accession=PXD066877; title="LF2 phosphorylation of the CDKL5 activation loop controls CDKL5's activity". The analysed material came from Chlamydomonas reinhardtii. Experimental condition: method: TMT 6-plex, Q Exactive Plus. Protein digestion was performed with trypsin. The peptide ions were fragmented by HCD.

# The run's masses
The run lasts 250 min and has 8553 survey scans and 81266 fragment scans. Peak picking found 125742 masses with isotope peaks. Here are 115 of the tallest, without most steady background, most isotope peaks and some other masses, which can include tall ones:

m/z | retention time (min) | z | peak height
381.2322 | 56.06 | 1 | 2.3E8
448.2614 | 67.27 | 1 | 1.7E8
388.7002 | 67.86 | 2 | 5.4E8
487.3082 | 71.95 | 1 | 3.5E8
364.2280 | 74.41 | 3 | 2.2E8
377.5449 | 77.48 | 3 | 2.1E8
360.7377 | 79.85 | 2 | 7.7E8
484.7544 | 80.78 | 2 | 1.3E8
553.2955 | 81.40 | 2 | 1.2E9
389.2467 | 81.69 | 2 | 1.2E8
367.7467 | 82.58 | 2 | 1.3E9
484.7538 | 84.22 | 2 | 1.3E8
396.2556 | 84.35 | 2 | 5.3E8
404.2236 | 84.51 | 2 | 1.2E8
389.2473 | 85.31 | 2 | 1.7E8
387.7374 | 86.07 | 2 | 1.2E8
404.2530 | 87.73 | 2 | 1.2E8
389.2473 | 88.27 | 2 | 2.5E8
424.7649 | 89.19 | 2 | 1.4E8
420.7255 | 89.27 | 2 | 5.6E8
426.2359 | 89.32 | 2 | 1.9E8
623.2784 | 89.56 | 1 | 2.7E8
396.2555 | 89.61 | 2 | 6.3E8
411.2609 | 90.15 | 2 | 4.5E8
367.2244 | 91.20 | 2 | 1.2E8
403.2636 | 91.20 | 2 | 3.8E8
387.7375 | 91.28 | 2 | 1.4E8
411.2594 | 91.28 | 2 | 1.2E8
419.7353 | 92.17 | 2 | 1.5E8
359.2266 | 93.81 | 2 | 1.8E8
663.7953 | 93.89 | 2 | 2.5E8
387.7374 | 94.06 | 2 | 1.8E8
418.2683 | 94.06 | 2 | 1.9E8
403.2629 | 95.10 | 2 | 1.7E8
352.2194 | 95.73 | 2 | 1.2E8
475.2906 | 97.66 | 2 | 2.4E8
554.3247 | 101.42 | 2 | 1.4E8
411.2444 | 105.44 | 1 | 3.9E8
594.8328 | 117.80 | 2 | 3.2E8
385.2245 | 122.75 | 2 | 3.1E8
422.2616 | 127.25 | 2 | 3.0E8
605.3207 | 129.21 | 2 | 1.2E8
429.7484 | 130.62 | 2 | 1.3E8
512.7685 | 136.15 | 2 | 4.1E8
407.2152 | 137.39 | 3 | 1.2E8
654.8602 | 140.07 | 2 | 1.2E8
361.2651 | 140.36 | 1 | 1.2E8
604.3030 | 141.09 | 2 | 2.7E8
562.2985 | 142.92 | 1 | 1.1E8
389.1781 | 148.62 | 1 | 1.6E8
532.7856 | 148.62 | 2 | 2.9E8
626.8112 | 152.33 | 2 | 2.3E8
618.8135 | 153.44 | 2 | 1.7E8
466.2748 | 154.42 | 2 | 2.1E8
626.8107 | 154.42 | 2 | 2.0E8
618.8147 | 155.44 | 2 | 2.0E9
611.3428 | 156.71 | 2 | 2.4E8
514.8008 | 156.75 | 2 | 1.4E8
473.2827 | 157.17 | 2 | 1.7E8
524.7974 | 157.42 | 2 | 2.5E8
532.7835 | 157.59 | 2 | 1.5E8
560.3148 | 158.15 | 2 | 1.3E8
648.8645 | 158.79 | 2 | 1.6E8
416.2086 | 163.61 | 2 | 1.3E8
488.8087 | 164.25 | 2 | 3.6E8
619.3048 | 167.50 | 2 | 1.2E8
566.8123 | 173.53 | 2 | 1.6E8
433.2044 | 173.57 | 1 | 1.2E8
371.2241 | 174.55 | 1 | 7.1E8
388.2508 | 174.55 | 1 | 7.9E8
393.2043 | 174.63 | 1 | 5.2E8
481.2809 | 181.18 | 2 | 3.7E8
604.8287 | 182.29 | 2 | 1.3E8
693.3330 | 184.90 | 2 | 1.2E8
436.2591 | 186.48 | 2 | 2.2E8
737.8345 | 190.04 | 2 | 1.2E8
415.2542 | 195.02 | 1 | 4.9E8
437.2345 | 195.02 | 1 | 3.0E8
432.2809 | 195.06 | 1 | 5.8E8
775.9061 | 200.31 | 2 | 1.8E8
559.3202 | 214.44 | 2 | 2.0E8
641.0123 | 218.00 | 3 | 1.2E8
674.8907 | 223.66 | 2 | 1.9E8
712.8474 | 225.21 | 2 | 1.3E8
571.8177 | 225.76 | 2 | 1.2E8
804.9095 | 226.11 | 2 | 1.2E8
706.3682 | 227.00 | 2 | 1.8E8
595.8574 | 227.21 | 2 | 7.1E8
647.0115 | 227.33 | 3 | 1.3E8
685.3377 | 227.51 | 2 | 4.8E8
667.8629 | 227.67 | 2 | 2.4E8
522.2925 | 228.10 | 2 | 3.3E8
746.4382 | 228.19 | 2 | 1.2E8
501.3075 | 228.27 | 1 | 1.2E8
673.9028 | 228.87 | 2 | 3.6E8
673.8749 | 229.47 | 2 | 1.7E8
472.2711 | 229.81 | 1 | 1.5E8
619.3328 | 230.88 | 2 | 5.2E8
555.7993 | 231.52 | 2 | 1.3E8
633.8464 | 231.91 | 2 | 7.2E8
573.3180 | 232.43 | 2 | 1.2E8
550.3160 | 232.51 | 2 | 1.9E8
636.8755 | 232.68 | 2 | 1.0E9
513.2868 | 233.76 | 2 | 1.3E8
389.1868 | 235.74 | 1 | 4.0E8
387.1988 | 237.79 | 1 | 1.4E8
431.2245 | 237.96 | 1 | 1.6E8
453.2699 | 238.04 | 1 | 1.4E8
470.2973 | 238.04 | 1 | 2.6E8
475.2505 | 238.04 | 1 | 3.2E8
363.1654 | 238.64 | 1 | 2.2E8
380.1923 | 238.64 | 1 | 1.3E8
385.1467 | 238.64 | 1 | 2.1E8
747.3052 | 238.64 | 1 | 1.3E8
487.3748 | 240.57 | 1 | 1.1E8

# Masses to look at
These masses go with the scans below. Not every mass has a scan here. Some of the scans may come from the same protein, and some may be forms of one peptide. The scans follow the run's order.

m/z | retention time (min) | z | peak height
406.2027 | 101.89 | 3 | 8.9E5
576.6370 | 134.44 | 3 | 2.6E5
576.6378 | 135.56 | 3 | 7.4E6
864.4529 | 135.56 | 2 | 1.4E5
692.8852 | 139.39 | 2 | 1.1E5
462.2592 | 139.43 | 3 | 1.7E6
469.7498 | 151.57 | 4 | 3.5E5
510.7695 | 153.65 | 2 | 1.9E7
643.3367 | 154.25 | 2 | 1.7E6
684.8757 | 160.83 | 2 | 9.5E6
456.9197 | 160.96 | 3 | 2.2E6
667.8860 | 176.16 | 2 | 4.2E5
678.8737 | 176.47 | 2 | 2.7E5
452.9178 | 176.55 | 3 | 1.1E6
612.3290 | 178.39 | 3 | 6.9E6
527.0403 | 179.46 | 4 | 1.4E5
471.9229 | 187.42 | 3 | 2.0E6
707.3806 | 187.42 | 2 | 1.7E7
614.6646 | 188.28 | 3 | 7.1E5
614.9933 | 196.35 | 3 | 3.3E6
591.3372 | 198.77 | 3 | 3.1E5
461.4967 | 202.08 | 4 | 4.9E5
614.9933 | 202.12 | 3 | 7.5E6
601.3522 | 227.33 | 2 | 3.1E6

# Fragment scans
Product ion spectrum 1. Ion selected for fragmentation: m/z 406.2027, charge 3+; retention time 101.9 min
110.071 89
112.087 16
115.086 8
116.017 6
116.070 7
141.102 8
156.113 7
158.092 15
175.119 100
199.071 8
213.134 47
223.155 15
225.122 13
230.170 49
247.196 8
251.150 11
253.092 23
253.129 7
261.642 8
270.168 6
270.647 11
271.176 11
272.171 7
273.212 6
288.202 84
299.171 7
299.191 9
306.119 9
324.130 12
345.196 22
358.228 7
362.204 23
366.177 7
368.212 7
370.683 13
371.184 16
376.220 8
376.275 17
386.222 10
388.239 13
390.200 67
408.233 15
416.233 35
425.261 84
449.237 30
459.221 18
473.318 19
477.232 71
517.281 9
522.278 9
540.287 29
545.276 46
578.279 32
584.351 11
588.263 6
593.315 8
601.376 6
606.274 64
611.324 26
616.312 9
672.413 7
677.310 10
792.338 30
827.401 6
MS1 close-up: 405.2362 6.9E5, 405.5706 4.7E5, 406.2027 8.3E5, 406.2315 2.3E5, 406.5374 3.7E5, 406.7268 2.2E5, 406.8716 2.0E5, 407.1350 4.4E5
Top hit: (tmt)-C(cam)SEADHIR
Confidence: very high
Fragment matches:
| m/z | ion |
|---|---|
| 110.071 | immonium H |
| 112.087 | immonium R-NH3 |
| 158.092 | y1-NH3 |
| 175.119 | y1 |
| 213.134 | y3^2 |
| 223.155 | internal-HI-CO |
| 230.170 | tag ion |
| 251.150 | internal-HI |
| 253.092 | internal-DH |
| 261.642 | y4-H2O^2 |
| 270.647 | y4^2 |
| 271.176 | y2-NH3 |
| 288.202 | y2 |
| 324.130 | internal-ADH |
| 362.204 | a1 |
| 366.177 | internal-DHI |
| 370.683 | y6^2 |
| 390.200 | b1 |
| 408.233 | y3-NH3 |
| 425.261 | y3 |
| 449.237 | a2 |
| 459.221 | b2-H2O |
| 477.232 | b2 |
| 522.278 | y4-H2O |
| 540.287 | y4 |
| 578.279 | a3 |
| 588.263 | b3-H2O |
| 593.315 | y5-H2O |
| 606.274 | b3 |
| 611.324 | y5 |
| 677.310 | b4 |
| 792.338 | b5 |
| 827.401 | y7 |

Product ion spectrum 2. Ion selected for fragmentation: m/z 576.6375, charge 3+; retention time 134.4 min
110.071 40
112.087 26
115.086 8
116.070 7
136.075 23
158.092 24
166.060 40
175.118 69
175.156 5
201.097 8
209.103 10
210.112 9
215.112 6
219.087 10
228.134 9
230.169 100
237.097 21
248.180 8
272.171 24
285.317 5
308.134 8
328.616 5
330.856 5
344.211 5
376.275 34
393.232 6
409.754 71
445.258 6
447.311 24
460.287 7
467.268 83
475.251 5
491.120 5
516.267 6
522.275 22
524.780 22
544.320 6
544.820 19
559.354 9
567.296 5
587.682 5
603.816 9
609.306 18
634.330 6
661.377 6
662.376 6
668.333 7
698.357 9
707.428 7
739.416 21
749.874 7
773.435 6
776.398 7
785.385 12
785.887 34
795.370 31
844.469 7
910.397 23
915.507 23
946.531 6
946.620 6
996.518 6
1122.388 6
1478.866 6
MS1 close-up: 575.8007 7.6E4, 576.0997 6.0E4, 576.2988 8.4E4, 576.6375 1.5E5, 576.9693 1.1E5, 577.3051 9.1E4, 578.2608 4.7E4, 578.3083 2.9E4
Top hit: (tmt)-YESADDK(tmt)QTGR
Confidence: very high
Fragment matches:
| m/z | ion |
|---|---|
| 112.087 | immonium R-NH3 |
| 136.075 | immonium Y |
| 158.092 | y1-NH3 |
| 175.118 | y1 |
| 215.112 | y2-NH3 |
| 230.169 | tag ion |
| 393.232 | b1 |
| 409.754 | y5^2 |
| 467.268 | y6^2 |
| 516.267 | y7-NH3^2 |
| 522.275 | b2 |
| 524.780 | y7^2 |
| 603.816 | y9^2 |
| 609.306 | b3 |
| 634.330 | b7^2 |
| 668.333 | y10^2 |
| 698.357 | b8^2 |
| 795.370 | b5 |
| 910.397 | b6 |

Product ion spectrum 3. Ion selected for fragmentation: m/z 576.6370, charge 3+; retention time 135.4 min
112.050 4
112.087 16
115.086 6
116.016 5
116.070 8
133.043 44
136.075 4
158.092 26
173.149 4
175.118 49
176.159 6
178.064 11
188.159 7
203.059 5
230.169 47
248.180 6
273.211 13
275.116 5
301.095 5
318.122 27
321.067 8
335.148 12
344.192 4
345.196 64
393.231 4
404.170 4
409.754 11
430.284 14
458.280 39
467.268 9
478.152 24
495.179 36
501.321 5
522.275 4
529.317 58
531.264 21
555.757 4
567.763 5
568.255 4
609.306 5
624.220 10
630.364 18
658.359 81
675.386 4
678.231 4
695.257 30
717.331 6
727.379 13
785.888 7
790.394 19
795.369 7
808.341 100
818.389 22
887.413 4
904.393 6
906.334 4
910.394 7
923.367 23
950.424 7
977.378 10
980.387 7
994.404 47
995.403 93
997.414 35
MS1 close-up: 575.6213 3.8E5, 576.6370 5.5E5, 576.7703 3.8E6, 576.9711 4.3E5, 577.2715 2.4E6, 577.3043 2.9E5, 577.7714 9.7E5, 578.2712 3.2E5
Same precursor as scan 2. Recurring here: that scan's b1, b2, b3, b5, b6, y1, y5^2 and y6^2.
Top hit: (tmt)-YESADDK(tmt)QTGR
Confidence: high
Fragment matches:
| m/z | ion |
|---|---|
| 112.087 | immonium R-NH3 |
| 136.075 | immonium Y |
| 158.092 | y1-NH3 |
| 175.118 | y1 |
| 230.169 | tag ion |
| 393.231 | b1 |
| 409.754 | y5^2 |
| 467.268 | y6^2 |
| 522.275 | b2 |
| 609.306 | b3 |
| 795.369 | b5 |
| 910.394 | b6 |
Apparently also in the isolation window: (tmt)-DIAEC(cam)C(cam)R (2+, m/z 576.77): y2 335.148, b2 458.280, y3 495.179, b3 529.317, y4 624.220, b4 658.359, y5 695.257, y6 808.341, b5 818.389

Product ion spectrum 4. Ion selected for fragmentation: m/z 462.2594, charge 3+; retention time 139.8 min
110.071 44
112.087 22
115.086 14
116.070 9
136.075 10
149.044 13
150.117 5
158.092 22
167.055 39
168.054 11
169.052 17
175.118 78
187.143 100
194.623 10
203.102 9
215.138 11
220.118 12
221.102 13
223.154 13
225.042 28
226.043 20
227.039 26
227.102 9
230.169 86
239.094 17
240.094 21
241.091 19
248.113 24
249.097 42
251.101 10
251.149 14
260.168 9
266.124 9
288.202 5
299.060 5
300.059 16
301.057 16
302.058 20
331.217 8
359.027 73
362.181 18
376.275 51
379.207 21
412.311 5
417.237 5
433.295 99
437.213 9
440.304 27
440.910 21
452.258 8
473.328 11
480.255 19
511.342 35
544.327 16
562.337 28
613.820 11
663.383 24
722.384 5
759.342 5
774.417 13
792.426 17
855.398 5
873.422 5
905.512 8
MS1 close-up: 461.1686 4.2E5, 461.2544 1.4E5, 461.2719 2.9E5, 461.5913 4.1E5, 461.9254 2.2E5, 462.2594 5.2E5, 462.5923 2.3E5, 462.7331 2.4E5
Top hit: TLQHIETEGK(tmt)
Confidence: very high
Fragment matches:
| m/z | ion |
|---|---|
| 110.071 | immonium H |
| 187.143 | a2 |
| 215.138 | b2 |
| 230.169 | tag ion |
| 376.275 | y1 |
| 379.207 | internal-LQH |
| 433.295 | y2 |
| 452.258 | a4 |
| 480.255 | b4 |
| 544.327 | y3-H2O |
| 562.337 | y3 |
| 663.383 | y4 |
| 722.384 | b6 |
| 774.417 | y5-H2O |
| 792.426 | y5 |
| 905.512 | y6 |

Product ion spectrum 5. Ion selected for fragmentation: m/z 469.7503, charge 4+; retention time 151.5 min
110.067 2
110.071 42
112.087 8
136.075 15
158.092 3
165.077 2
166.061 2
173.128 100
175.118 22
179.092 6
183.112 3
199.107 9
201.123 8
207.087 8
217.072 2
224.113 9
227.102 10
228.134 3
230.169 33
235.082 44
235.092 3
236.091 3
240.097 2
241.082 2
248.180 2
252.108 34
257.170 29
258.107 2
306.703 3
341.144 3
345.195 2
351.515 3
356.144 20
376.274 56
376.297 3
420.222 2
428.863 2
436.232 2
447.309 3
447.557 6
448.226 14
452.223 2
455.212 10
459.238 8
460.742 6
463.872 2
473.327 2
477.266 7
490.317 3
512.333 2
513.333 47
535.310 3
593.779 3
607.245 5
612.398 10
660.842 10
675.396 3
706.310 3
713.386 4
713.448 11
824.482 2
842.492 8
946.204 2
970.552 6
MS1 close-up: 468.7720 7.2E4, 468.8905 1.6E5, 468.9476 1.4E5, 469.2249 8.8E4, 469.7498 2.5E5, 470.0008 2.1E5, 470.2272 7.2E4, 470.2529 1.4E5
Top hit: SINHPEEVQETVHK(tmt)
Confidence: very high
Fragment matches:
| m/z | ion |
|---|---|
| 110.071 | immonium H |
| 173.128 | a2 |
| 183.112 | b2-H2O |
| 199.107 | internal-PE-CO |
| 201.123 | b2 |
| 224.113 | internal-NH-CO |
| 227.102 | internal-PE |
| 228.134 | internal-IN |
| 230.169 | tag ion |
| 240.097 | internal-QE-H2O |
| 252.108 | internal-NH |
| 257.170 | y2^2 |
| 258.107 | internal-QE |
| 306.703 | y3^2 |
| 356.144 | internal-PEE |
| 376.274 | y1 |
| 452.223 | b4 |
| 455.212 | internal-PEEV |
| 477.266 | y6-NH3^2 |
| 513.333 | y2 |
| 535.310 | y7^2 |
| 612.398 | y3 |
| 713.448 | y4 |
| 824.482 | y5-H2O |
| 842.492 | y5 |
| 970.552 | y6 |

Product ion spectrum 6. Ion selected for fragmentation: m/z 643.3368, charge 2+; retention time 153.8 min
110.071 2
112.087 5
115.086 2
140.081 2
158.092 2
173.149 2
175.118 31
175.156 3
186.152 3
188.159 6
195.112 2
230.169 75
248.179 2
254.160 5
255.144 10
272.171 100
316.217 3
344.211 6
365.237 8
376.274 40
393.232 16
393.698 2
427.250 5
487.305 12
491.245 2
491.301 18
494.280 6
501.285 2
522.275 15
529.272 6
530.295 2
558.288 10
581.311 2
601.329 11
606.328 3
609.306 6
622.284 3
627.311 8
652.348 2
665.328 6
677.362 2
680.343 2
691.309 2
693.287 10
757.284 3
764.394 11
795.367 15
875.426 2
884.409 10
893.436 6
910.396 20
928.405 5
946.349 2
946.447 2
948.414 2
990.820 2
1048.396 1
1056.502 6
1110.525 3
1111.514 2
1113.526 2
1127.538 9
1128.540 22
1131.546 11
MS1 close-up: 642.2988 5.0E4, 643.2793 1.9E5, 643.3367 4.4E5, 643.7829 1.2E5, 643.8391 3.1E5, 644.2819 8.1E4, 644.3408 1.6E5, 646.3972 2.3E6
Relative to scan 3, this peptide measures about 442.23 Da lighter. Shared peaks include scan 3's b1, b2, b3, b5 and b6.
Top hit: (tmt)-YESADDK(tmt)
Confidence: very high
Fragment matches:
| m/z | ion |
|---|---|
| 230.169 | tag ion |
| 365.237 | a1 |
| 376.274 | y1 |
| 393.232 | b1 |
| 491.301 | y2 |
| 494.280 | a2 |
| 522.275 | b2 |
| 581.311 | a3 |
| 606.328 | y3 |
| 609.306 | b3 |
| 652.348 | a4 |
| 677.362 | y4 |
| 680.343 | b4 |
| 764.394 | y5 |
| 795.367 | b5 |
| 875.426 | y6-H2O |
| 893.436 | y6 |
| 910.396 | b6 |

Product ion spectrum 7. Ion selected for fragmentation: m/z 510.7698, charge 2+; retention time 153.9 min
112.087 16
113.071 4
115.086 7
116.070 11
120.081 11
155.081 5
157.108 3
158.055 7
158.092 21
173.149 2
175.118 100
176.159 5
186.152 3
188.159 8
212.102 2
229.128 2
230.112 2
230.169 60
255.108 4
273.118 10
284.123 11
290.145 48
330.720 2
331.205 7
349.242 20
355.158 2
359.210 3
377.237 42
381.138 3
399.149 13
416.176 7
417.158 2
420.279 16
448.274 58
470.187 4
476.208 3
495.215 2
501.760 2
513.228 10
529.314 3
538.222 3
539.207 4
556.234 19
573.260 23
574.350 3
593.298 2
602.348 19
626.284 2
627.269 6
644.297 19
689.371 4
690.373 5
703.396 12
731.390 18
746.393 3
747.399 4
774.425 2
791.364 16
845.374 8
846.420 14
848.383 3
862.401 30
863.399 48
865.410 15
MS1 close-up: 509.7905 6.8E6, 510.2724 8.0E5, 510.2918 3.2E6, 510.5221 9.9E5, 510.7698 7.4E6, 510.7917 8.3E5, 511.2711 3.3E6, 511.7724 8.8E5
Top hit: (tmt)-FAPGEDR
Confidence: very high
Fragment matches:
| m/z | ion |
|---|---|
| 112.087 | immonium R-NH3 |
| 120.081 | immonium F |
| 155.081 | internal-PG |
| 157.108 | y1-H2O |
| 158.092 | y1-NH3 |
| 175.118 | y1 |
| 230.169 | tag ion |
| 273.118 | y2-NH3 |
| 284.123 | internal-PGE |
| 290.145 | y2 |
| 349.242 | a1 |
| 355.158 | internal-APGE |
| 377.237 | b1 |
| 399.149 | internal-PGED |
| 420.279 | a2 |
| 448.274 | b2 |
| 476.208 | y4 |
| 501.760 | p-H2O^2 |
| 556.234 | y5-NH3 |
| 573.260 | y5 |
| 574.350 | a4 |
| 602.348 | b4 |
| 626.284 | y6-H2O |
| 627.269 | y6-NH3 |
| 644.297 | y6 |
| 703.396 | a5 |
| 731.390 | b5 |
| 846.420 | b6 |

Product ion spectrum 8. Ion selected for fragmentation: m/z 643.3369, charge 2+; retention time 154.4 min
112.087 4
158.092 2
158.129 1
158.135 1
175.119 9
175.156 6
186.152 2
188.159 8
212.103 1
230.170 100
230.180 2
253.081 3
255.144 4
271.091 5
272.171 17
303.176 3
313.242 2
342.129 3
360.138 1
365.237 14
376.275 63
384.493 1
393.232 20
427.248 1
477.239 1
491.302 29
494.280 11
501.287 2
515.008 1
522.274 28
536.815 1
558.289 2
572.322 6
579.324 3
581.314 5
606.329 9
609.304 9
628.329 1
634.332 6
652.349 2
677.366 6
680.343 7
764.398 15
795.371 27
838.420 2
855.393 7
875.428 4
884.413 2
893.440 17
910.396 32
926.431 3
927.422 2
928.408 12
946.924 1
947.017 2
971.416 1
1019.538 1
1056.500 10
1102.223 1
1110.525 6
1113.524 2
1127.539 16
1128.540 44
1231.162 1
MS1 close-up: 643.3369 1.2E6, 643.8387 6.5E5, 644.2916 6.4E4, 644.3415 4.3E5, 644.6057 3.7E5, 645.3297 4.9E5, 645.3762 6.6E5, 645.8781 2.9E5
Same precursor as scan 6. Recurring here: scan 6's b5, b6, y1, y2, y3, y4, y5 and y6.
Top hit: (tmt)-YESADDK(tmt)
Confidence: very high
Fragment matches:
| m/z | ion |
|---|---|
| 230.170 | tag ion |
| 365.237 | a1 |
| 376.275 | y1 |
| 393.232 | b1 |
| 491.302 | y2 |
| 494.280 | a2 |
| 522.274 | b2 |
| 581.314 | a3 |
| 606.329 | y3 |
| 609.304 | b3 |
| 634.332 | p-H2O^2 |
| 652.349 | a4 |
| 677.366 | y4 |
| 680.343 | b4 |
| 764.398 | y5 |
| 795.371 | b5 |
| 875.428 | y6-H2O |
| 893.440 | y6 |
| 910.396 | b6 |

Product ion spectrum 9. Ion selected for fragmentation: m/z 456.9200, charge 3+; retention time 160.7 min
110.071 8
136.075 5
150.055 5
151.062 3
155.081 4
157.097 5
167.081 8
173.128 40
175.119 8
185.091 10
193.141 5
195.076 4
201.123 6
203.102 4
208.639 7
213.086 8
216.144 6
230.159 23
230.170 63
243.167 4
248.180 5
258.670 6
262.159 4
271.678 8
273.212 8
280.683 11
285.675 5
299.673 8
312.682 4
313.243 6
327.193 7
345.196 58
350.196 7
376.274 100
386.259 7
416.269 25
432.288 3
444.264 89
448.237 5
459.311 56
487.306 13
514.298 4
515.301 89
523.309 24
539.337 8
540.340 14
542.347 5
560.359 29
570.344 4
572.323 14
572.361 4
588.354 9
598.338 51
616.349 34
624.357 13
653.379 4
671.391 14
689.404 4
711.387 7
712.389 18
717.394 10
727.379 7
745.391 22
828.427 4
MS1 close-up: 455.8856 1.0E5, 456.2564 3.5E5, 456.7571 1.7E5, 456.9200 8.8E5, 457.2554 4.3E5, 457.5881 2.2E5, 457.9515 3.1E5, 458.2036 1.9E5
Top hit: (tmt)-DVATETM(ox)K(tmt)
Confidence: very high
Fragment matches:
| m/z | ion |
|---|---|
| 230.159 | y2-CH4SO^2 |
| 230.170 | tag ion |
| 262.159 | y2^2 |
| 280.683 | y3-CH4SO^2 |
| 312.682 | y3^2 |
| 345.196 | b1 |
| 376.274 | y1 |
| 416.269 | a2 |
| 444.264 | b2 |
| 459.311 | y2-CH4SO |
| 487.306 | a3 |
| 515.301 | b3 |
| 523.309 | y2 |
| 560.359 | y3-CH4SO |
| 588.354 | a4 |
| 598.338 | b4-H2O |
| 616.349 | b4 |
| 624.357 | y3 |
| 689.404 | y4-CH4SO |
| 717.394 | a5 |
| 727.379 | b5-H2O |
| 745.391 | b5 |
| 828.427 | b6-H2O |

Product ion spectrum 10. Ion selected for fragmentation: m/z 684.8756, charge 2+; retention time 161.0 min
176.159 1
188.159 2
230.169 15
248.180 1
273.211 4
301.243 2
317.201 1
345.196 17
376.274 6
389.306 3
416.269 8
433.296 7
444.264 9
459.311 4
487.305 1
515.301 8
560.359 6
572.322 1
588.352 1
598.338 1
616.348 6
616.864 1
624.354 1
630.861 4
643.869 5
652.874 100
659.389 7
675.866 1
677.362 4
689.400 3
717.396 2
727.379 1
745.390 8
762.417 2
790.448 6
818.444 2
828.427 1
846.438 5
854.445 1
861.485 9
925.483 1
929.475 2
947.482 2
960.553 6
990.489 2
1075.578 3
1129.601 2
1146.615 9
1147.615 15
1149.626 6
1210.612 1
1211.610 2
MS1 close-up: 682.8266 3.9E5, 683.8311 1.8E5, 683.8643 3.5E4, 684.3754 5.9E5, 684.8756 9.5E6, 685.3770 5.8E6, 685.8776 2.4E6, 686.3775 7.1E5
The same neutral mass as scan 9, in a different charge state and at about the same time. Recurring here: that scan's b1, b2, b3, b4, b5, y1 and y3.
Top hit: (tmt)-DVATETM(ox)K(tmt)
Confidence: very high
Fragment matches:
| m/z | ion |
|---|---|
| 230.169 | tag ion |
| 317.201 | a1 |
| 345.196 | b1 |
| 376.274 | y1 |
| 416.269 | a2 |
| 444.264 | b2 |
| 459.311 | y2-CH4SO |
| 487.305 | a3 |
| 515.301 | b3 |
| 560.359 | y3-CH4SO |
| 588.352 | a4 |
| 598.338 | b4-H2O |
| 616.348 | b4 |
| 624.354 | y3 |
| 652.874 | p-CH4SO^2 |
| 675.866 | p-H2O^2 |
| 689.400 | y4-CH4SO |
| 717.396 | a5 |
| 727.379 | b5-H2O |
| 745.390 | b5 |
| 790.448 | y5-CH4SO |
| 818.444 | a6 |
| 828.427 | b6-H2O |
| 846.438 | b6 |
| 854.445 | y5 |
| 861.485 | y6-CH4SO |
| 925.483 | y6 |
| 929.475 | b7-CH4SO |
| 960.553 | y7-CH4SO |

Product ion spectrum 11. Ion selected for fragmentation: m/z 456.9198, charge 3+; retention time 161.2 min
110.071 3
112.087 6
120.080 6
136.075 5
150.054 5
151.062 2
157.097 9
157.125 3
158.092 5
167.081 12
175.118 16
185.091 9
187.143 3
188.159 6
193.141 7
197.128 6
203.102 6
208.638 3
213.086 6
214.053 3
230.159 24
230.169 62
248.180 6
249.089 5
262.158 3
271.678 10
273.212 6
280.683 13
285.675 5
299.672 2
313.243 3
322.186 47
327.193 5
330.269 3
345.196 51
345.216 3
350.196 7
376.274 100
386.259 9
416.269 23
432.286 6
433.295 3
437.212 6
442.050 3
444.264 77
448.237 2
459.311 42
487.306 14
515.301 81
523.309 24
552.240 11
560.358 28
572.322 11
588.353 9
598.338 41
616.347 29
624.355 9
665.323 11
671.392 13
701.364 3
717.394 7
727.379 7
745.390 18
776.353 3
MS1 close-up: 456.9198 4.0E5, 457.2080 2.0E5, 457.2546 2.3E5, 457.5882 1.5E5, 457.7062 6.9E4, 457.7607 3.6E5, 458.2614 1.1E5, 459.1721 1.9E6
Same precursor as scan 9. The peaks in common include scan 9's b2, b3, b4, b5, y1, y2, y2^2 and y3.
Top hit: (tmt)-DVATETM(ox)K(tmt)
Confidence: very high
Fragment matches:
| m/z | ion |
|---|---|
| 230.159 | y2-CH4SO^2 |
| 230.169 | tag ion |
| 249.089 | internal-TM(ox) |
| 262.158 | y2^2 |
| 345.196 | b1 |
| 376.274 | y1 |
| 416.269 | a2 |
| 444.264 | b2 |
| 459.311 | y2-CH4SO |
| 487.306 | a3 |
| 515.301 | b3 |
| 523.309 | y2 |
| 560.358 | y3-CH4SO |
| 588.353 | a4 |
| 598.338 | b4-H2O |
| 616.347 | b4 |
| 624.355 | y3 |
| 717.394 | a5 |
| 727.379 | b5-H2O |
| 745.390 | b5 |

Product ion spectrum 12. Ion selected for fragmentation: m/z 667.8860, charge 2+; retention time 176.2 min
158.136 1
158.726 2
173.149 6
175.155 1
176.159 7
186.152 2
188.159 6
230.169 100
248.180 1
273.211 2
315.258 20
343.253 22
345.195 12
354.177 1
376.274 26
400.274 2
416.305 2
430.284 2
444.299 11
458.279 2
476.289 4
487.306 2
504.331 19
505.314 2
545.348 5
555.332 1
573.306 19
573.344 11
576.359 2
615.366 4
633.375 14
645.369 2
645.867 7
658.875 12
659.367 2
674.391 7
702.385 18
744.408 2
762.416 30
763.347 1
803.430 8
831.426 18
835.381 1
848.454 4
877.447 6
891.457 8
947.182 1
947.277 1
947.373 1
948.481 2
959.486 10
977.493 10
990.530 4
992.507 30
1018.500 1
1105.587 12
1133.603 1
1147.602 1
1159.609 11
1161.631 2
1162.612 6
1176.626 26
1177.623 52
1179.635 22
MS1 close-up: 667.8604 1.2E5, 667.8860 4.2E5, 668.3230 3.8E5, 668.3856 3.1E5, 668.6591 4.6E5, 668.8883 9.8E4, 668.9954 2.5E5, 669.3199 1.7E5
Top hit: (tmt)-LTEEEQK(tmt)
Confidence: high
Fragment matches:
| m/z | ion |
|---|---|
| 230.169 | tag ion |
| 315.258 | a1 |
| 343.253 | b1 |
| 376.274 | y1 |
| 416.305 | a2 |
| 444.299 | b2 |
| 487.306 | y2-NH3 |
| 504.331 | y2 |
| 545.348 | a3 |
| 555.332 | b3-H2O |
| 573.344 | b3 |
| 615.366 | y3-H2O |
| 633.375 | y3 |
| 658.875 | p-H2O^2 |
| 659.367 | p-NH3^2 |
| 674.391 | a4 |
| 702.385 | b4 |
| 744.408 | y4-H2O |
| 762.416 | y4 |
| 803.430 | a5 |
| 831.426 | b5 |
| 891.457 | y5 |
| 959.486 | b6 |
| 992.507 | y6 |

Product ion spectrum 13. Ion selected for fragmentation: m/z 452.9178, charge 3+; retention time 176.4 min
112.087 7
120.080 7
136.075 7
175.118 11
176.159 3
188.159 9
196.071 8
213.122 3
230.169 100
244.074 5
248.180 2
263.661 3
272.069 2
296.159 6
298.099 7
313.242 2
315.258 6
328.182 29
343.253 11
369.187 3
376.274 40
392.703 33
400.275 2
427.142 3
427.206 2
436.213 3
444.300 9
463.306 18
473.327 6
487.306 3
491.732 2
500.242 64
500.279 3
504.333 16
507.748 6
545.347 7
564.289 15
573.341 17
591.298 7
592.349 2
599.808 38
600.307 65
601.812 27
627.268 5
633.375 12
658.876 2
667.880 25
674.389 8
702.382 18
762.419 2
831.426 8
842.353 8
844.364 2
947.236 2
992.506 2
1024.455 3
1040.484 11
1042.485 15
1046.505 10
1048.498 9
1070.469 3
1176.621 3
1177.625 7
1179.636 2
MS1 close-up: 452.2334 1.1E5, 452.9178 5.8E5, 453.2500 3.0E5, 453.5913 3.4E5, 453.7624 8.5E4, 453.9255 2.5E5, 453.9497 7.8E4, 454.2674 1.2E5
Compared with scan 12, the neutral mass is about 21.97 Da heavier. The peaks in common include that scan's b1, b2, b3, b4, y1 and y2.
Top hit: (tmt)-LTEEEQK(tmt) plus a sodium ion in place of a proton (+21.982 Da), site not determined
Confidence: high
Fragment matches:
| m/z | ion |
|---|---|
| 230.169 | tag ion |
| 315.258 | a1 |
| 328.182 | y3^2 |
| 343.253 | b1 |
| 376.274 | y1 |
| 392.703 | y4^2 |
| 444.300 | b2 |
| 487.306 | y2-NH3 |
| 504.333 | y2 |
| 507.748 | y6^2 |
| 545.347 | a3 |
| 573.341 | b3 |
| 674.389 | a4 |
| 702.382 | b4 |

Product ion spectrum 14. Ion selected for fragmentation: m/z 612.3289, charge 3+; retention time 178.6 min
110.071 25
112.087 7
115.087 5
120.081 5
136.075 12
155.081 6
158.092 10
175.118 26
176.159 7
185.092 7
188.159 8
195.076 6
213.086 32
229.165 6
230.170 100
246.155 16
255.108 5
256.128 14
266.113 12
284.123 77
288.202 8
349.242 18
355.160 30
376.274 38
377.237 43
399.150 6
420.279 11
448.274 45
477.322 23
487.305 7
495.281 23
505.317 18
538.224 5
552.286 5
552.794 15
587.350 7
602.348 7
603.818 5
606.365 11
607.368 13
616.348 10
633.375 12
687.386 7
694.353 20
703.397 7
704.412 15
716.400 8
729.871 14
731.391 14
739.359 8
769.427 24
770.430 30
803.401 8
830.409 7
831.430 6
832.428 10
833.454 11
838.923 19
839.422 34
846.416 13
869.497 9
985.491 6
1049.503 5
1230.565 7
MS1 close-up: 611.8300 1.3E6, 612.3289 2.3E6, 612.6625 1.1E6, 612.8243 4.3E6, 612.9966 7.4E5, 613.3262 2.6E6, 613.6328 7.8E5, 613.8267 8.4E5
Relative to scan 7, the neutral mass is about 814.44 Da heavier. The peaks in common include scan 7's b1, b2, b4, b5 and b6.
Top hit: (tmt)-FAPGEDREAQEK(tmt)
Confidence: very high
Fragment matches:
| m/z | ion |
|---|---|
| 112.087 | immonium R-NH3 |
| 120.081 | immonium F |
| 230.170 | tag ion |
| 266.113 | internal-PGE-H2O |
| 284.123 | internal-PGE |
| 349.242 | a1 |
| 355.160 | internal-APGE |
| 376.274 | y1 |
| 377.237 | b1 |
| 399.150 | internal-PGED |
| 420.279 | a2 |
| 448.274 | b2 |
| 487.305 | y2-H2O |
| 495.281 | y6^2 |
| 505.317 | y2 |
| 552.794 | y7^2 |
| 602.348 | b4 |
| 616.348 | y3-NH3 |
| 633.375 | y3 |
| 687.386 | y4-NH3 |
| 694.353 | y10^2 |
| 703.397 | a5 |
| 704.412 | y4 |
| 729.871 | y11^2 |
| 731.391 | b5 |
| 833.454 | y5 |
| 846.416 | b6 |
| 985.491 | b7-NH3 |

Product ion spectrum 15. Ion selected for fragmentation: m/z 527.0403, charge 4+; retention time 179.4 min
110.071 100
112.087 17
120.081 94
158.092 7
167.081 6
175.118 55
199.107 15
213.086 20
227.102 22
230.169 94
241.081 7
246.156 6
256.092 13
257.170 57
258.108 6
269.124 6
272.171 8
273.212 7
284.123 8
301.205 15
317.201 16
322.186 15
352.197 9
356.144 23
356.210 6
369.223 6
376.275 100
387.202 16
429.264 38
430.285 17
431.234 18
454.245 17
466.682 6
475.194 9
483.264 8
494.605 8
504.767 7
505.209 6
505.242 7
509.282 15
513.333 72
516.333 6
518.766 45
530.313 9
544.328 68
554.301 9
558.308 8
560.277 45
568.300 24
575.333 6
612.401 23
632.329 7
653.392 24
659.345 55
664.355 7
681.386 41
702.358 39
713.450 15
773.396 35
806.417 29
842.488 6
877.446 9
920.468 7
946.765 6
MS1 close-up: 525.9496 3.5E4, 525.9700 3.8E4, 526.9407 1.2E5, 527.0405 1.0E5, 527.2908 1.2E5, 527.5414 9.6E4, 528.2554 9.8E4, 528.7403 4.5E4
Relative to scan 5, this peptide measures about 229.16 Da heavier. Recurring here: scan 5's y1, y2, y2^2, y3, y4 and y5. Shifted by that mass: scan 5's b2 to 430.285, b4 to 681.386.
Top hit: (tmt)-SINHPEEVQETVHK(tmt)
Confidence: very high
Fragment matches:
| m/z | ion |
|---|---|
| 110.071 | immonium H |
| 199.107 | internal-PE-CO |
| 227.102 | internal-PE |
| 230.169 | tag ion |
| 257.170 | y2^2 |
| 258.108 | internal-QE |
| 317.201 | b1 |
| 356.144 | internal-PEE |
| 376.275 | y1 |
| 430.285 | b2 |
| 454.245 | b6^2 |
| 513.333 | y2 |
| 516.333 | a3 |
| 518.766 | b7^2 |
| 544.328 | b3 |
| 568.300 | b8^2 |
| 612.401 | y3 |
| 632.329 | b9^2 |
| 653.392 | a4 |
| 664.355 | y9^2 |
| 681.386 | b4 |
| 713.450 | y4 |
| 842.488 | y5 |

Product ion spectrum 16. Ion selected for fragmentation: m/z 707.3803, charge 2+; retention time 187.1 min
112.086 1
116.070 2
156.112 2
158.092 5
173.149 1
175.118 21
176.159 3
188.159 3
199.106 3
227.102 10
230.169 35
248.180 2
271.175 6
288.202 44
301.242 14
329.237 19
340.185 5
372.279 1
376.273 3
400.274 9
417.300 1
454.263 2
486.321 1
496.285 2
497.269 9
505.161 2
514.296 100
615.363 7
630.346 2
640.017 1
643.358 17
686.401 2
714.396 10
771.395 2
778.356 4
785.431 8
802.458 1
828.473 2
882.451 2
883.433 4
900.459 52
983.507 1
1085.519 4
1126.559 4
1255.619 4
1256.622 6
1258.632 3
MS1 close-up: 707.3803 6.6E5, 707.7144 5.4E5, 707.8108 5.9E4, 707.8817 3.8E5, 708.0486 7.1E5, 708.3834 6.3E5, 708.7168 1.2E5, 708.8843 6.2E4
Top hit: (tmt)-VANEAADPELR
Confidence: very high
Fragment matches:
| m/z | ion |
|---|---|
| 112.086 | immonium R-NH3 |
| 158.092 | y1-NH3 |
| 175.118 | y1 |
| 199.106 | internal-PE-CO |
| 227.102 | internal-PE |
| 230.169 | tag ion |
| 271.175 | y2-NH3 |
| 288.202 | y2 |
| 301.242 | a1 |
| 329.237 | b1 |
| 340.185 | internal-PEL |
| 372.279 | a2 |
| 400.274 | b2 |
| 486.321 | a3 |
| 496.285 | y4-H2O |
| 497.269 | y4-NH3 |
| 514.296 | y4 |
| 615.363 | a4 |
| 643.358 | b4 |
| 686.401 | a5 |
| 714.396 | b5 |
| 771.395 | y7 |
| 785.431 | b6 |
| 882.451 | b7-H2O |
| 883.433 | b7-NH3 |
| 900.459 | b7 |
| 1085.519 | y10 |
| 1126.559 | b9 |

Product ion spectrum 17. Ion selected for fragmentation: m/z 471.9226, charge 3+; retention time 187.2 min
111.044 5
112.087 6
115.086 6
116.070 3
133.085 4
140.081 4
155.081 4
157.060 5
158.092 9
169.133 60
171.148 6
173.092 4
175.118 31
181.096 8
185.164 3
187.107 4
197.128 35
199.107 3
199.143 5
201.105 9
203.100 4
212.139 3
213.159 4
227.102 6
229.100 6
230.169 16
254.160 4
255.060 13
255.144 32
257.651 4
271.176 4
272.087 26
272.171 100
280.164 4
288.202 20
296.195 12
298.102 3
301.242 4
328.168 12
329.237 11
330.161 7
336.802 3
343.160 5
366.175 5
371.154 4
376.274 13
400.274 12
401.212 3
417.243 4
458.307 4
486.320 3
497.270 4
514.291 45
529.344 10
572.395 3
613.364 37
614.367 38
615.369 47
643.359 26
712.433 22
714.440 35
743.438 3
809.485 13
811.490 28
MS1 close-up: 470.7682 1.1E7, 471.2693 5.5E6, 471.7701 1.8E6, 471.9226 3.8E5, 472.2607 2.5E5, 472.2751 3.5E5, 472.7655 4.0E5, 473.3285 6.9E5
The same neutral mass as scan 16, in a different charge state and at about the same time. Recurring here: scan 16's b1, b2, b4, y1, y2 and y4.
Top hit: (tmt)-VANEAADPELR
Confidence: very high
Fragment matches:
| m/z | ion |
|---|---|
| 112.087 | immonium R-NH3 |
| 158.092 | y1-NH3 |
| 175.118 | y1 |
| 230.169 | tag ion |
| 257.651 | y4^2 |
| 271.176 | y2-NH3 |
| 288.202 | y2 |
| 301.242 | a1 |
| 329.237 | b1 |
| 400.274 | b2 |
| 417.243 | y3 |
| 486.320 | a3 |
| 497.270 | y4-NH3 |
| 514.291 | y4 |
| 643.359 | b4 |

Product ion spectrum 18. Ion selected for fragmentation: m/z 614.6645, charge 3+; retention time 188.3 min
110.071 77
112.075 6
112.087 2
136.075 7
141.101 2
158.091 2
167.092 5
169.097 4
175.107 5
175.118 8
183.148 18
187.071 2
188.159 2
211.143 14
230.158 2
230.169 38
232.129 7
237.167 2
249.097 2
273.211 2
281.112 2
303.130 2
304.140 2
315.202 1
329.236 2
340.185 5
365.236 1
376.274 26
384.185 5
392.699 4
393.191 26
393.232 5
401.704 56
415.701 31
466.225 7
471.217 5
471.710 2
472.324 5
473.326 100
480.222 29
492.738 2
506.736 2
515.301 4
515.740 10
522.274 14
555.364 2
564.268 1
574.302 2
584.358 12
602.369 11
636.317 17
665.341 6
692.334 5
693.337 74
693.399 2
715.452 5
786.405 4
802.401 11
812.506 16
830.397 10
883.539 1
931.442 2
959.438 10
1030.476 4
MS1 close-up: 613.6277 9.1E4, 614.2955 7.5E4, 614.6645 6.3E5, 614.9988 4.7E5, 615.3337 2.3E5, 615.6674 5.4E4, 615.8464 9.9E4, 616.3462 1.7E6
Top hit: (tmt)-YENGHEAPLEPK(tmt)
Confidence: very high
Fragment matches:
| m/z | ion |
|---|---|
| 110.071 | immonium H |
| 136.075 | immonium Y |
| 141.101 | internal-AP-CO |
| 169.097 | internal-AP |
| 183.148 | internal-PL-CO |
| 211.143 | internal-PL |
| 230.169 | tag ion |
| 237.167 | y2^2 |
| 340.185 | internal-PLE |
| 365.236 | a1 |
| 376.274 | y1 |
| 393.232 | b1 |
| 415.701 | b5^2 |
| 471.217 | b6-H2O^2 |
| 471.710 | b6-NH3^2 |
| 473.326 | y2 |
| 480.222 | b6^2 |
| 506.736 | b7-H2O^2 |
| 515.740 | b7^2 |
| 522.274 | b2 |
| 564.268 | b8^2 |
| 584.358 | y3-H2O |
| 602.369 | y3 |
| 636.317 | b3 |
| 665.341 | a4 |
| 693.337 | b4 |
| 715.452 | y4 |
| 802.401 | a5 |
| 812.506 | y5 |
| 830.397 | b5 |
| 883.539 | y6 |
| 931.442 | a6 |
| 959.438 | b6 |
| 1030.476 | b7 |

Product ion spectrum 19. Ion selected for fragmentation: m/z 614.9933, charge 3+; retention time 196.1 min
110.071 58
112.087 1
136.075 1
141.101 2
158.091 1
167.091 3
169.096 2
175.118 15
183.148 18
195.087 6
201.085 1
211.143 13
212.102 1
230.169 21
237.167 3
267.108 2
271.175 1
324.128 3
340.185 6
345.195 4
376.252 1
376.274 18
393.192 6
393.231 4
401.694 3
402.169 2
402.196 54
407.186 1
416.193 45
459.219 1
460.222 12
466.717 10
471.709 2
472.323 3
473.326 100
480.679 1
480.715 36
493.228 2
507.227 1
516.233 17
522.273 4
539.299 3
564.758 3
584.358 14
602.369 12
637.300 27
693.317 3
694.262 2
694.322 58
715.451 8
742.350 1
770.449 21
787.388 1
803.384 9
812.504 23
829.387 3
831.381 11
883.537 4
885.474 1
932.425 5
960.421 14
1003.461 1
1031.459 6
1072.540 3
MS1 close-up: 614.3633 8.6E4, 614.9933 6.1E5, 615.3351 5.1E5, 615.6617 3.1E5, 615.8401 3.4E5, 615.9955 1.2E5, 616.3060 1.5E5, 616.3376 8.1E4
Compared with scan 18, this peptide measures about 0.99 Da heavier. The peaks in common include that scan's b2, y1, y2, y2^2, y3, y4, y5 and y6. Shifted by that mass, divided by the ion's charge: scan 18's b3 to 637.300, b4 to 694.322, b5 to 831.381, b5^2 to 416.193, b6 to 960.421.
Top hit: (tmt)-YEN(deam)GHEAPLEPK(tmt)
Confidence: very high
Fragment matches:
| m/z | ion |
|---|---|
| 110.071 | immonium H |
| 136.075 | immonium Y |
| 141.101 | internal-AP-CO |
| 167.091 | internal-GH-CO |
| 169.096 | internal-AP |
| 183.148 | internal-PL-CO |
| 195.087 | internal-GH |
| 201.085 | internal-EA |
| 211.143 | internal-PL |
| 230.169 | tag ion |
| 237.167 | y2^2 |
| 267.108 | internal-HE |
| 324.128 | internal-GHE |
| 340.185 | internal-PLE |
| 376.274 | y1 |
| 393.231 | b1 |
| 407.186 | b5-H2O^2 |
| 416.193 | b5^2 |
| 471.709 | b6-H2O^2 |
| 473.326 | y2 |
| 480.715 | b6^2 |
| 507.227 | b7-H2O^2 |
| 516.233 | b7^2 |
| 522.273 | b2 |
| 564.758 | b8^2 |
| 584.358 | y3-H2O |
| 602.369 | y3 |
| 637.300 | b3 |
| 694.322 | b4 |
| 715.451 | y4 |
| 803.384 | a5 |
| 812.504 | y5 |
| 831.381 | b5 |
| 883.537 | y6 |
| 932.425 | a6 |
| 960.421 | b6 |
| 1003.461 | a7 |
| 1031.459 | b7 |

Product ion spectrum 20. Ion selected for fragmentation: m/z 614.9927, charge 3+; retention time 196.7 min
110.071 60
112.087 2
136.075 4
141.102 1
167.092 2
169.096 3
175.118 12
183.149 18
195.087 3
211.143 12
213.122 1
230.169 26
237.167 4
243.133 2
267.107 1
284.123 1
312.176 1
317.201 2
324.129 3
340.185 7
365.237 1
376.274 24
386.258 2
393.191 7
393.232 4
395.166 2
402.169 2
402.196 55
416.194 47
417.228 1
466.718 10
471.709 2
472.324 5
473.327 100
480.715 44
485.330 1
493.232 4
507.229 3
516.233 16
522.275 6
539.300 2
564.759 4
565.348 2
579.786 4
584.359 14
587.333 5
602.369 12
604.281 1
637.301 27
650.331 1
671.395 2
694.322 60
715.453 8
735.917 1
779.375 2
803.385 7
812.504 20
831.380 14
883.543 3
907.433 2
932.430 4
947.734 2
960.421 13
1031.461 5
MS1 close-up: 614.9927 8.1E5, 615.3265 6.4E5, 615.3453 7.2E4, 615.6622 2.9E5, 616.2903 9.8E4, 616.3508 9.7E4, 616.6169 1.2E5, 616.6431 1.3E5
Same precursor as scan 19. The peaks in common include scan 19's b8^2, y1, y2, y2^2, y3, y4, y5 and y6.
Top hit: (tmt)-YEN(deam)GHEAPLEPK(tmt)
Confidence: very high
Fragment matches:
| m/z | ion |
|---|---|
| 110.071 | immonium H |
| 136.075 | immonium Y |
| 141.102 | internal-AP-CO |
| 167.092 | internal-GH-CO |
| 169.096 | internal-AP |
| 183.149 | internal-PL-CO |
| 195.087 | internal-GH |
| 211.143 | internal-PL |
| 230.169 | tag ion |
| 237.167 | y2^2 |
| 243.133 | internal-LE |
| 267.107 | internal-HE |
| 324.129 | internal-GHE |
| 340.185 | internal-PLE |
| 365.237 | a1 |
| 376.274 | y1 |
| 393.232 | b1 |
| 395.166 | internal-GHEA |
| 416.194 | b5^2 |
| 471.709 | b6-H2O^2 |
| 473.327 | y2 |
| 480.715 | b6^2 |
| 507.229 | b7-H2O^2 |
| 516.233 | b7^2 |
| 522.275 | b2 |
| 564.759 | b8^2 |
| 584.359 | y3-H2O |
| 602.369 | y3 |
| 637.301 | b3 |
| 694.322 | b4 |
| 715.453 | y4 |
| 803.385 | a5 |
| 812.504 | y5 |
| 831.380 | b5 |
| 883.543 | y6 |
| 932.430 | a6 |
| 960.421 | b6 |
| 1031.461 | b7 |

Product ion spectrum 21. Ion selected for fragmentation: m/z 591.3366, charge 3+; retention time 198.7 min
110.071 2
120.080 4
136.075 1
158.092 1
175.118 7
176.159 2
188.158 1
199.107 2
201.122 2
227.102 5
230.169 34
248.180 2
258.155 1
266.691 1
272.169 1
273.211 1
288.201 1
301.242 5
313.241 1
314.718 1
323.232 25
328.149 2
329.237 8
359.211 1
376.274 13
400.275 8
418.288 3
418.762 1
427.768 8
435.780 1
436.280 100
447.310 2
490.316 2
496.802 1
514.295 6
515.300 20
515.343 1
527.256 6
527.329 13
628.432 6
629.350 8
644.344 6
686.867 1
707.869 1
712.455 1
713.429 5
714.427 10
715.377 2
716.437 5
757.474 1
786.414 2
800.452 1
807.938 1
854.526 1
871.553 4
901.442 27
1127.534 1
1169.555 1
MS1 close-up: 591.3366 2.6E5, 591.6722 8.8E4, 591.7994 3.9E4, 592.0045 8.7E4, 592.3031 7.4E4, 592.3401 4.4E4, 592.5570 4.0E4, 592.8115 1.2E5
Top hit: (tmt)-VAN(deam)EAADPELRK(tmt)
Confidence: very high
Fragment matches:
| m/z | ion |
|---|---|
| 199.107 | internal-PE-CO |
| 227.102 | internal-PE |
| 230.169 | tag ion |
| 266.691 | y2^2 |
| 301.242 | a1 |
| 314.718 | y3-NH3^2 |
| 323.232 | y3^2 |
| 329.237 | b1 |
| 376.274 | y1 |
| 400.275 | b2 |
| 427.768 | y5-NH3^2 |
| 436.280 | y5^2 |
| 515.300 | b3 |
| 515.343 | y2-NH3 |
| 628.432 | y3-NH3 |
| 629.350 | y9^2 |
| 644.344 | b4 |
| 686.867 | y10^2 |
| 715.377 | b5 |
| 757.474 | y4-NH3 |
| 786.414 | b6 |
| 854.526 | y5-NH3 |
| 871.553 | y5 |
| 901.442 | b7 |
| 1127.534 | b9 |

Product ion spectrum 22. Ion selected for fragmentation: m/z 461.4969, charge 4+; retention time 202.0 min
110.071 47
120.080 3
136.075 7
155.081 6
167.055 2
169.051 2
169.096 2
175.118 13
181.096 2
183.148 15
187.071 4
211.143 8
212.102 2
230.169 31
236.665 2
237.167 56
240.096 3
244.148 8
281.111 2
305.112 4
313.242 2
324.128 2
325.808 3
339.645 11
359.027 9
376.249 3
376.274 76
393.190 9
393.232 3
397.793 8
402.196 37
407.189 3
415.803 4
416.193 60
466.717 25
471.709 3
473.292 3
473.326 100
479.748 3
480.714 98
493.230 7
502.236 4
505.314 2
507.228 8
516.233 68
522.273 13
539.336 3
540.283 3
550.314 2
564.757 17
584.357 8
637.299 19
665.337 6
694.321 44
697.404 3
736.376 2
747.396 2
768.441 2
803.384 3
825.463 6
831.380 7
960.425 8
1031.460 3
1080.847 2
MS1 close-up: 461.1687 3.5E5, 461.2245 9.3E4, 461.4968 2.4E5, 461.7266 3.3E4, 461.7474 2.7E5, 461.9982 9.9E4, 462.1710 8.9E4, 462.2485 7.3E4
Same neutral mass as scan 19, in a different charge state, but 6 min later. Recurring here: scan 19's b6, b6^2, b7, b7^2, b8^2, y1, y2 and y2^2.
Top hit: (tmt)-YEN(deam)GHEAPLEPK(tmt)
Confidence: very high
Fragment matches:
| m/z | ion |
|---|---|
| 110.071 | immonium H |
| 136.075 | immonium Y |
| 169.096 | internal-AP |
| 183.148 | internal-PL-CO |
| 211.143 | internal-PL |
| 230.169 | tag ion |
| 237.167 | y2^2 |
| 324.128 | internal-GHE |
| 376.274 | y1 |
| 393.232 | b1 |
| 407.189 | b5-H2O^2 |
| 416.193 | b5^2 |
| 471.709 | b6-H2O^2 |
| 473.326 | y2 |
| 480.714 | b6^2 |
| 507.228 | b7-H2O^2 |
| 516.233 | b7^2 |
| 522.273 | b2 |
| 564.757 | b8^2 |
| 584.357 | y3-H2O |
| 637.299 | b3 |
| 694.321 | b4 |
| 803.384 | a5 |
| 831.380 | b5 |
| 960.425 | b6 |
| 1031.460 | b7 |

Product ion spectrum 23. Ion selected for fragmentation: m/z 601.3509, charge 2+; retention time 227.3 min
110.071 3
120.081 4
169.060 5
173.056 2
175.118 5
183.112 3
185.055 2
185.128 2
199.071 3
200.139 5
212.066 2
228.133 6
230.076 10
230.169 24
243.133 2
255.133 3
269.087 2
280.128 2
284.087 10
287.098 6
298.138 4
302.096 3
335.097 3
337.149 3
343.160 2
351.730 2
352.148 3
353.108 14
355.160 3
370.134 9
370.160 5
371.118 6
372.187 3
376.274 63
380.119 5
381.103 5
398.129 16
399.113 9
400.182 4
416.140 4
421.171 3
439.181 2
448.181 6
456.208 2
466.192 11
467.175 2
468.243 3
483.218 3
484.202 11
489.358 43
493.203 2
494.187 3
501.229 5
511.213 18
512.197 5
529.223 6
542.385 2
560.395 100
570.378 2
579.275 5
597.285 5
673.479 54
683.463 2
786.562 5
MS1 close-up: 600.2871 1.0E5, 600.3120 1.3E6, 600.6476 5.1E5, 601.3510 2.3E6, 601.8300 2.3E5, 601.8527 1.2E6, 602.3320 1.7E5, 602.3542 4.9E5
Top hit: EGDNLIAIK(tmt)
Confidence: very high
Fragment matches:
| m/z | ion |
|---|---|
| 169.060 | b2-H2O |
| 173.056 | internal-GD |
| 185.128 | internal-IA |
| 200.139 | internal-NL-CO |
| 228.133 | internal-NL |
| 230.076 | internal-DN |
| 230.169 | tag ion |
| 284.087 | b3-H2O |
| 287.098 | internal-GDN |
| 302.096 | b3 |
| 343.160 | internal-DNL |
| 376.274 | y1 |
| 398.129 | b4-H2O |
| 399.113 | b4-NH3 |
| 400.182 | internal-GDNL |
| 416.140 | b4 |
| 489.358 | y2 |
| 501.229 | a5 |
| 511.213 | b5-H2O |
| 512.197 | b5-NH3 |
| 529.223 | b5 |
| 542.385 | y3-H2O |
| 560.395 | y3 |
| 673.479 | y4 |
| 786.562 | y5 |

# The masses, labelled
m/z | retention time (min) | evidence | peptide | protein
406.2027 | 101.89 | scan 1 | (tmt)-C(cam)SEADHIR | Uncharacterized protein (A8JHA7)
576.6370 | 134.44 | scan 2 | (tmt)-YESADDK(tmt)QTGR | Uncharacterized protein (A8JHA7)
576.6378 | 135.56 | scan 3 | (tmt)-YESADDK(tmt)QTGR | Uncharacterized protein (A8JHA7)
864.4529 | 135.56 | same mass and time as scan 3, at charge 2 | (tmt)-YESADDK(tmt)QTGR | Uncharacterized protein (A8JHA7)
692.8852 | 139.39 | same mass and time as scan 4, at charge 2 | TLQHIETEGK(tmt) | Elongation factor 3 (A8ISZ1)
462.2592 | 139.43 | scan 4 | TLQHIETEGK(tmt) | Elongation factor 3 (A8ISZ1)
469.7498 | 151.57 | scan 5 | SINHPEEVQETVHK(tmt) | Elongation factor 3 (A8ISZ1)
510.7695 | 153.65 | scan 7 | (tmt)-FAPGEDR | Elongation factor 3 (A8ISZ1)
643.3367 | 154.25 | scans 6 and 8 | (tmt)-YESADDK(tmt) | Uncharacterized protein (A8JHA7)
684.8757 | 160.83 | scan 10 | (tmt)-DVATETM(ox)K(tmt) | Elongation factor 3 (A8ISZ1)
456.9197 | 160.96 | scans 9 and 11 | (tmt)-DVATETM(ox)K(tmt) | Elongation factor 3 (A8ISZ1)
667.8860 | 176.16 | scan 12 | (tmt)-LTEEEQK(tmt) | Elongation factor 3 (A8ISZ1)
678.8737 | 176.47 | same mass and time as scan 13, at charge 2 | (tmt)-LTEEEQK(tmt) with a sodium ion in place of a proton (+21.982 Da); the site is not settled | Elongation factor 3 (A8ISZ1)
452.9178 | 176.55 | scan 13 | (tmt)-LTEEEQK(tmt) + a sodium ion in place of a proton (+21.982 Da) (site open) | Elongation factor 3 (A8ISZ1)
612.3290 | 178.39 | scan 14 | (tmt)-FAPGEDREAQEK(tmt) | Elongation factor 3 (A8ISZ1)
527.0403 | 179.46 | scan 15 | (tmt)-SINHPEEVQETVHK(tmt) | Elongation factor 3 (A8ISZ1)
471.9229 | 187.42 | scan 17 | (tmt)-VANEAADPELR | Elongation factor 3 (A8ISZ1)
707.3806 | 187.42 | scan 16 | (tmt)-VANEAADPELR | Elongation factor 3 (A8ISZ1)
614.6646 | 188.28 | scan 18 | (tmt)-YENGHEAPLEPK(tmt) | Uncharacterized protein (A8JHA7)
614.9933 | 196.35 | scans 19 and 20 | (tmt)-YEN(deam)GHEAPLEPK(tmt) | Uncharacterized protein (A8JHA7)
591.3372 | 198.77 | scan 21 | (tmt)-VAN(deam)EAADPELRK(tmt) | Elongation factor 3 (A8ISZ1)
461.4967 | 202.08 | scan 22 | (tmt)-YEN(deam)GHEAPLEPK(tmt) | Uncharacterized protein (A8JHA7)
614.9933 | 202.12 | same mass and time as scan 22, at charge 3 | (tmt)-YEN(deam)GHEAPLEPK(tmt) | Uncharacterized protein (A8JHA7)
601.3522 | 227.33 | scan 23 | EGDNLIAIK(tmt) | Elongation factor 3 (A8ISZ1)

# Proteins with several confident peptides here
- Scans 1, 2, 3, 6, 8, 18, 19, 20 and 22: 4 peptides of Uncharacterized protein (CHLRE_12g513650v5, A8JHA7). These scans cover residues 45-55, 60-71 and 85-92 of its 145 residues.
- Scans 4, 5, 7, 9, 10, 11, 12, 13, 14, 15, 16, 17, 21 and 23: 9 peptides of Elongation factor 3 (CHLRE_04g222700v5, A8ISZ1). These scans cover residues 200-207, 228-241, 309-320, 328-337, 781-792, 796-802 and 987-995 of its 1053 residues.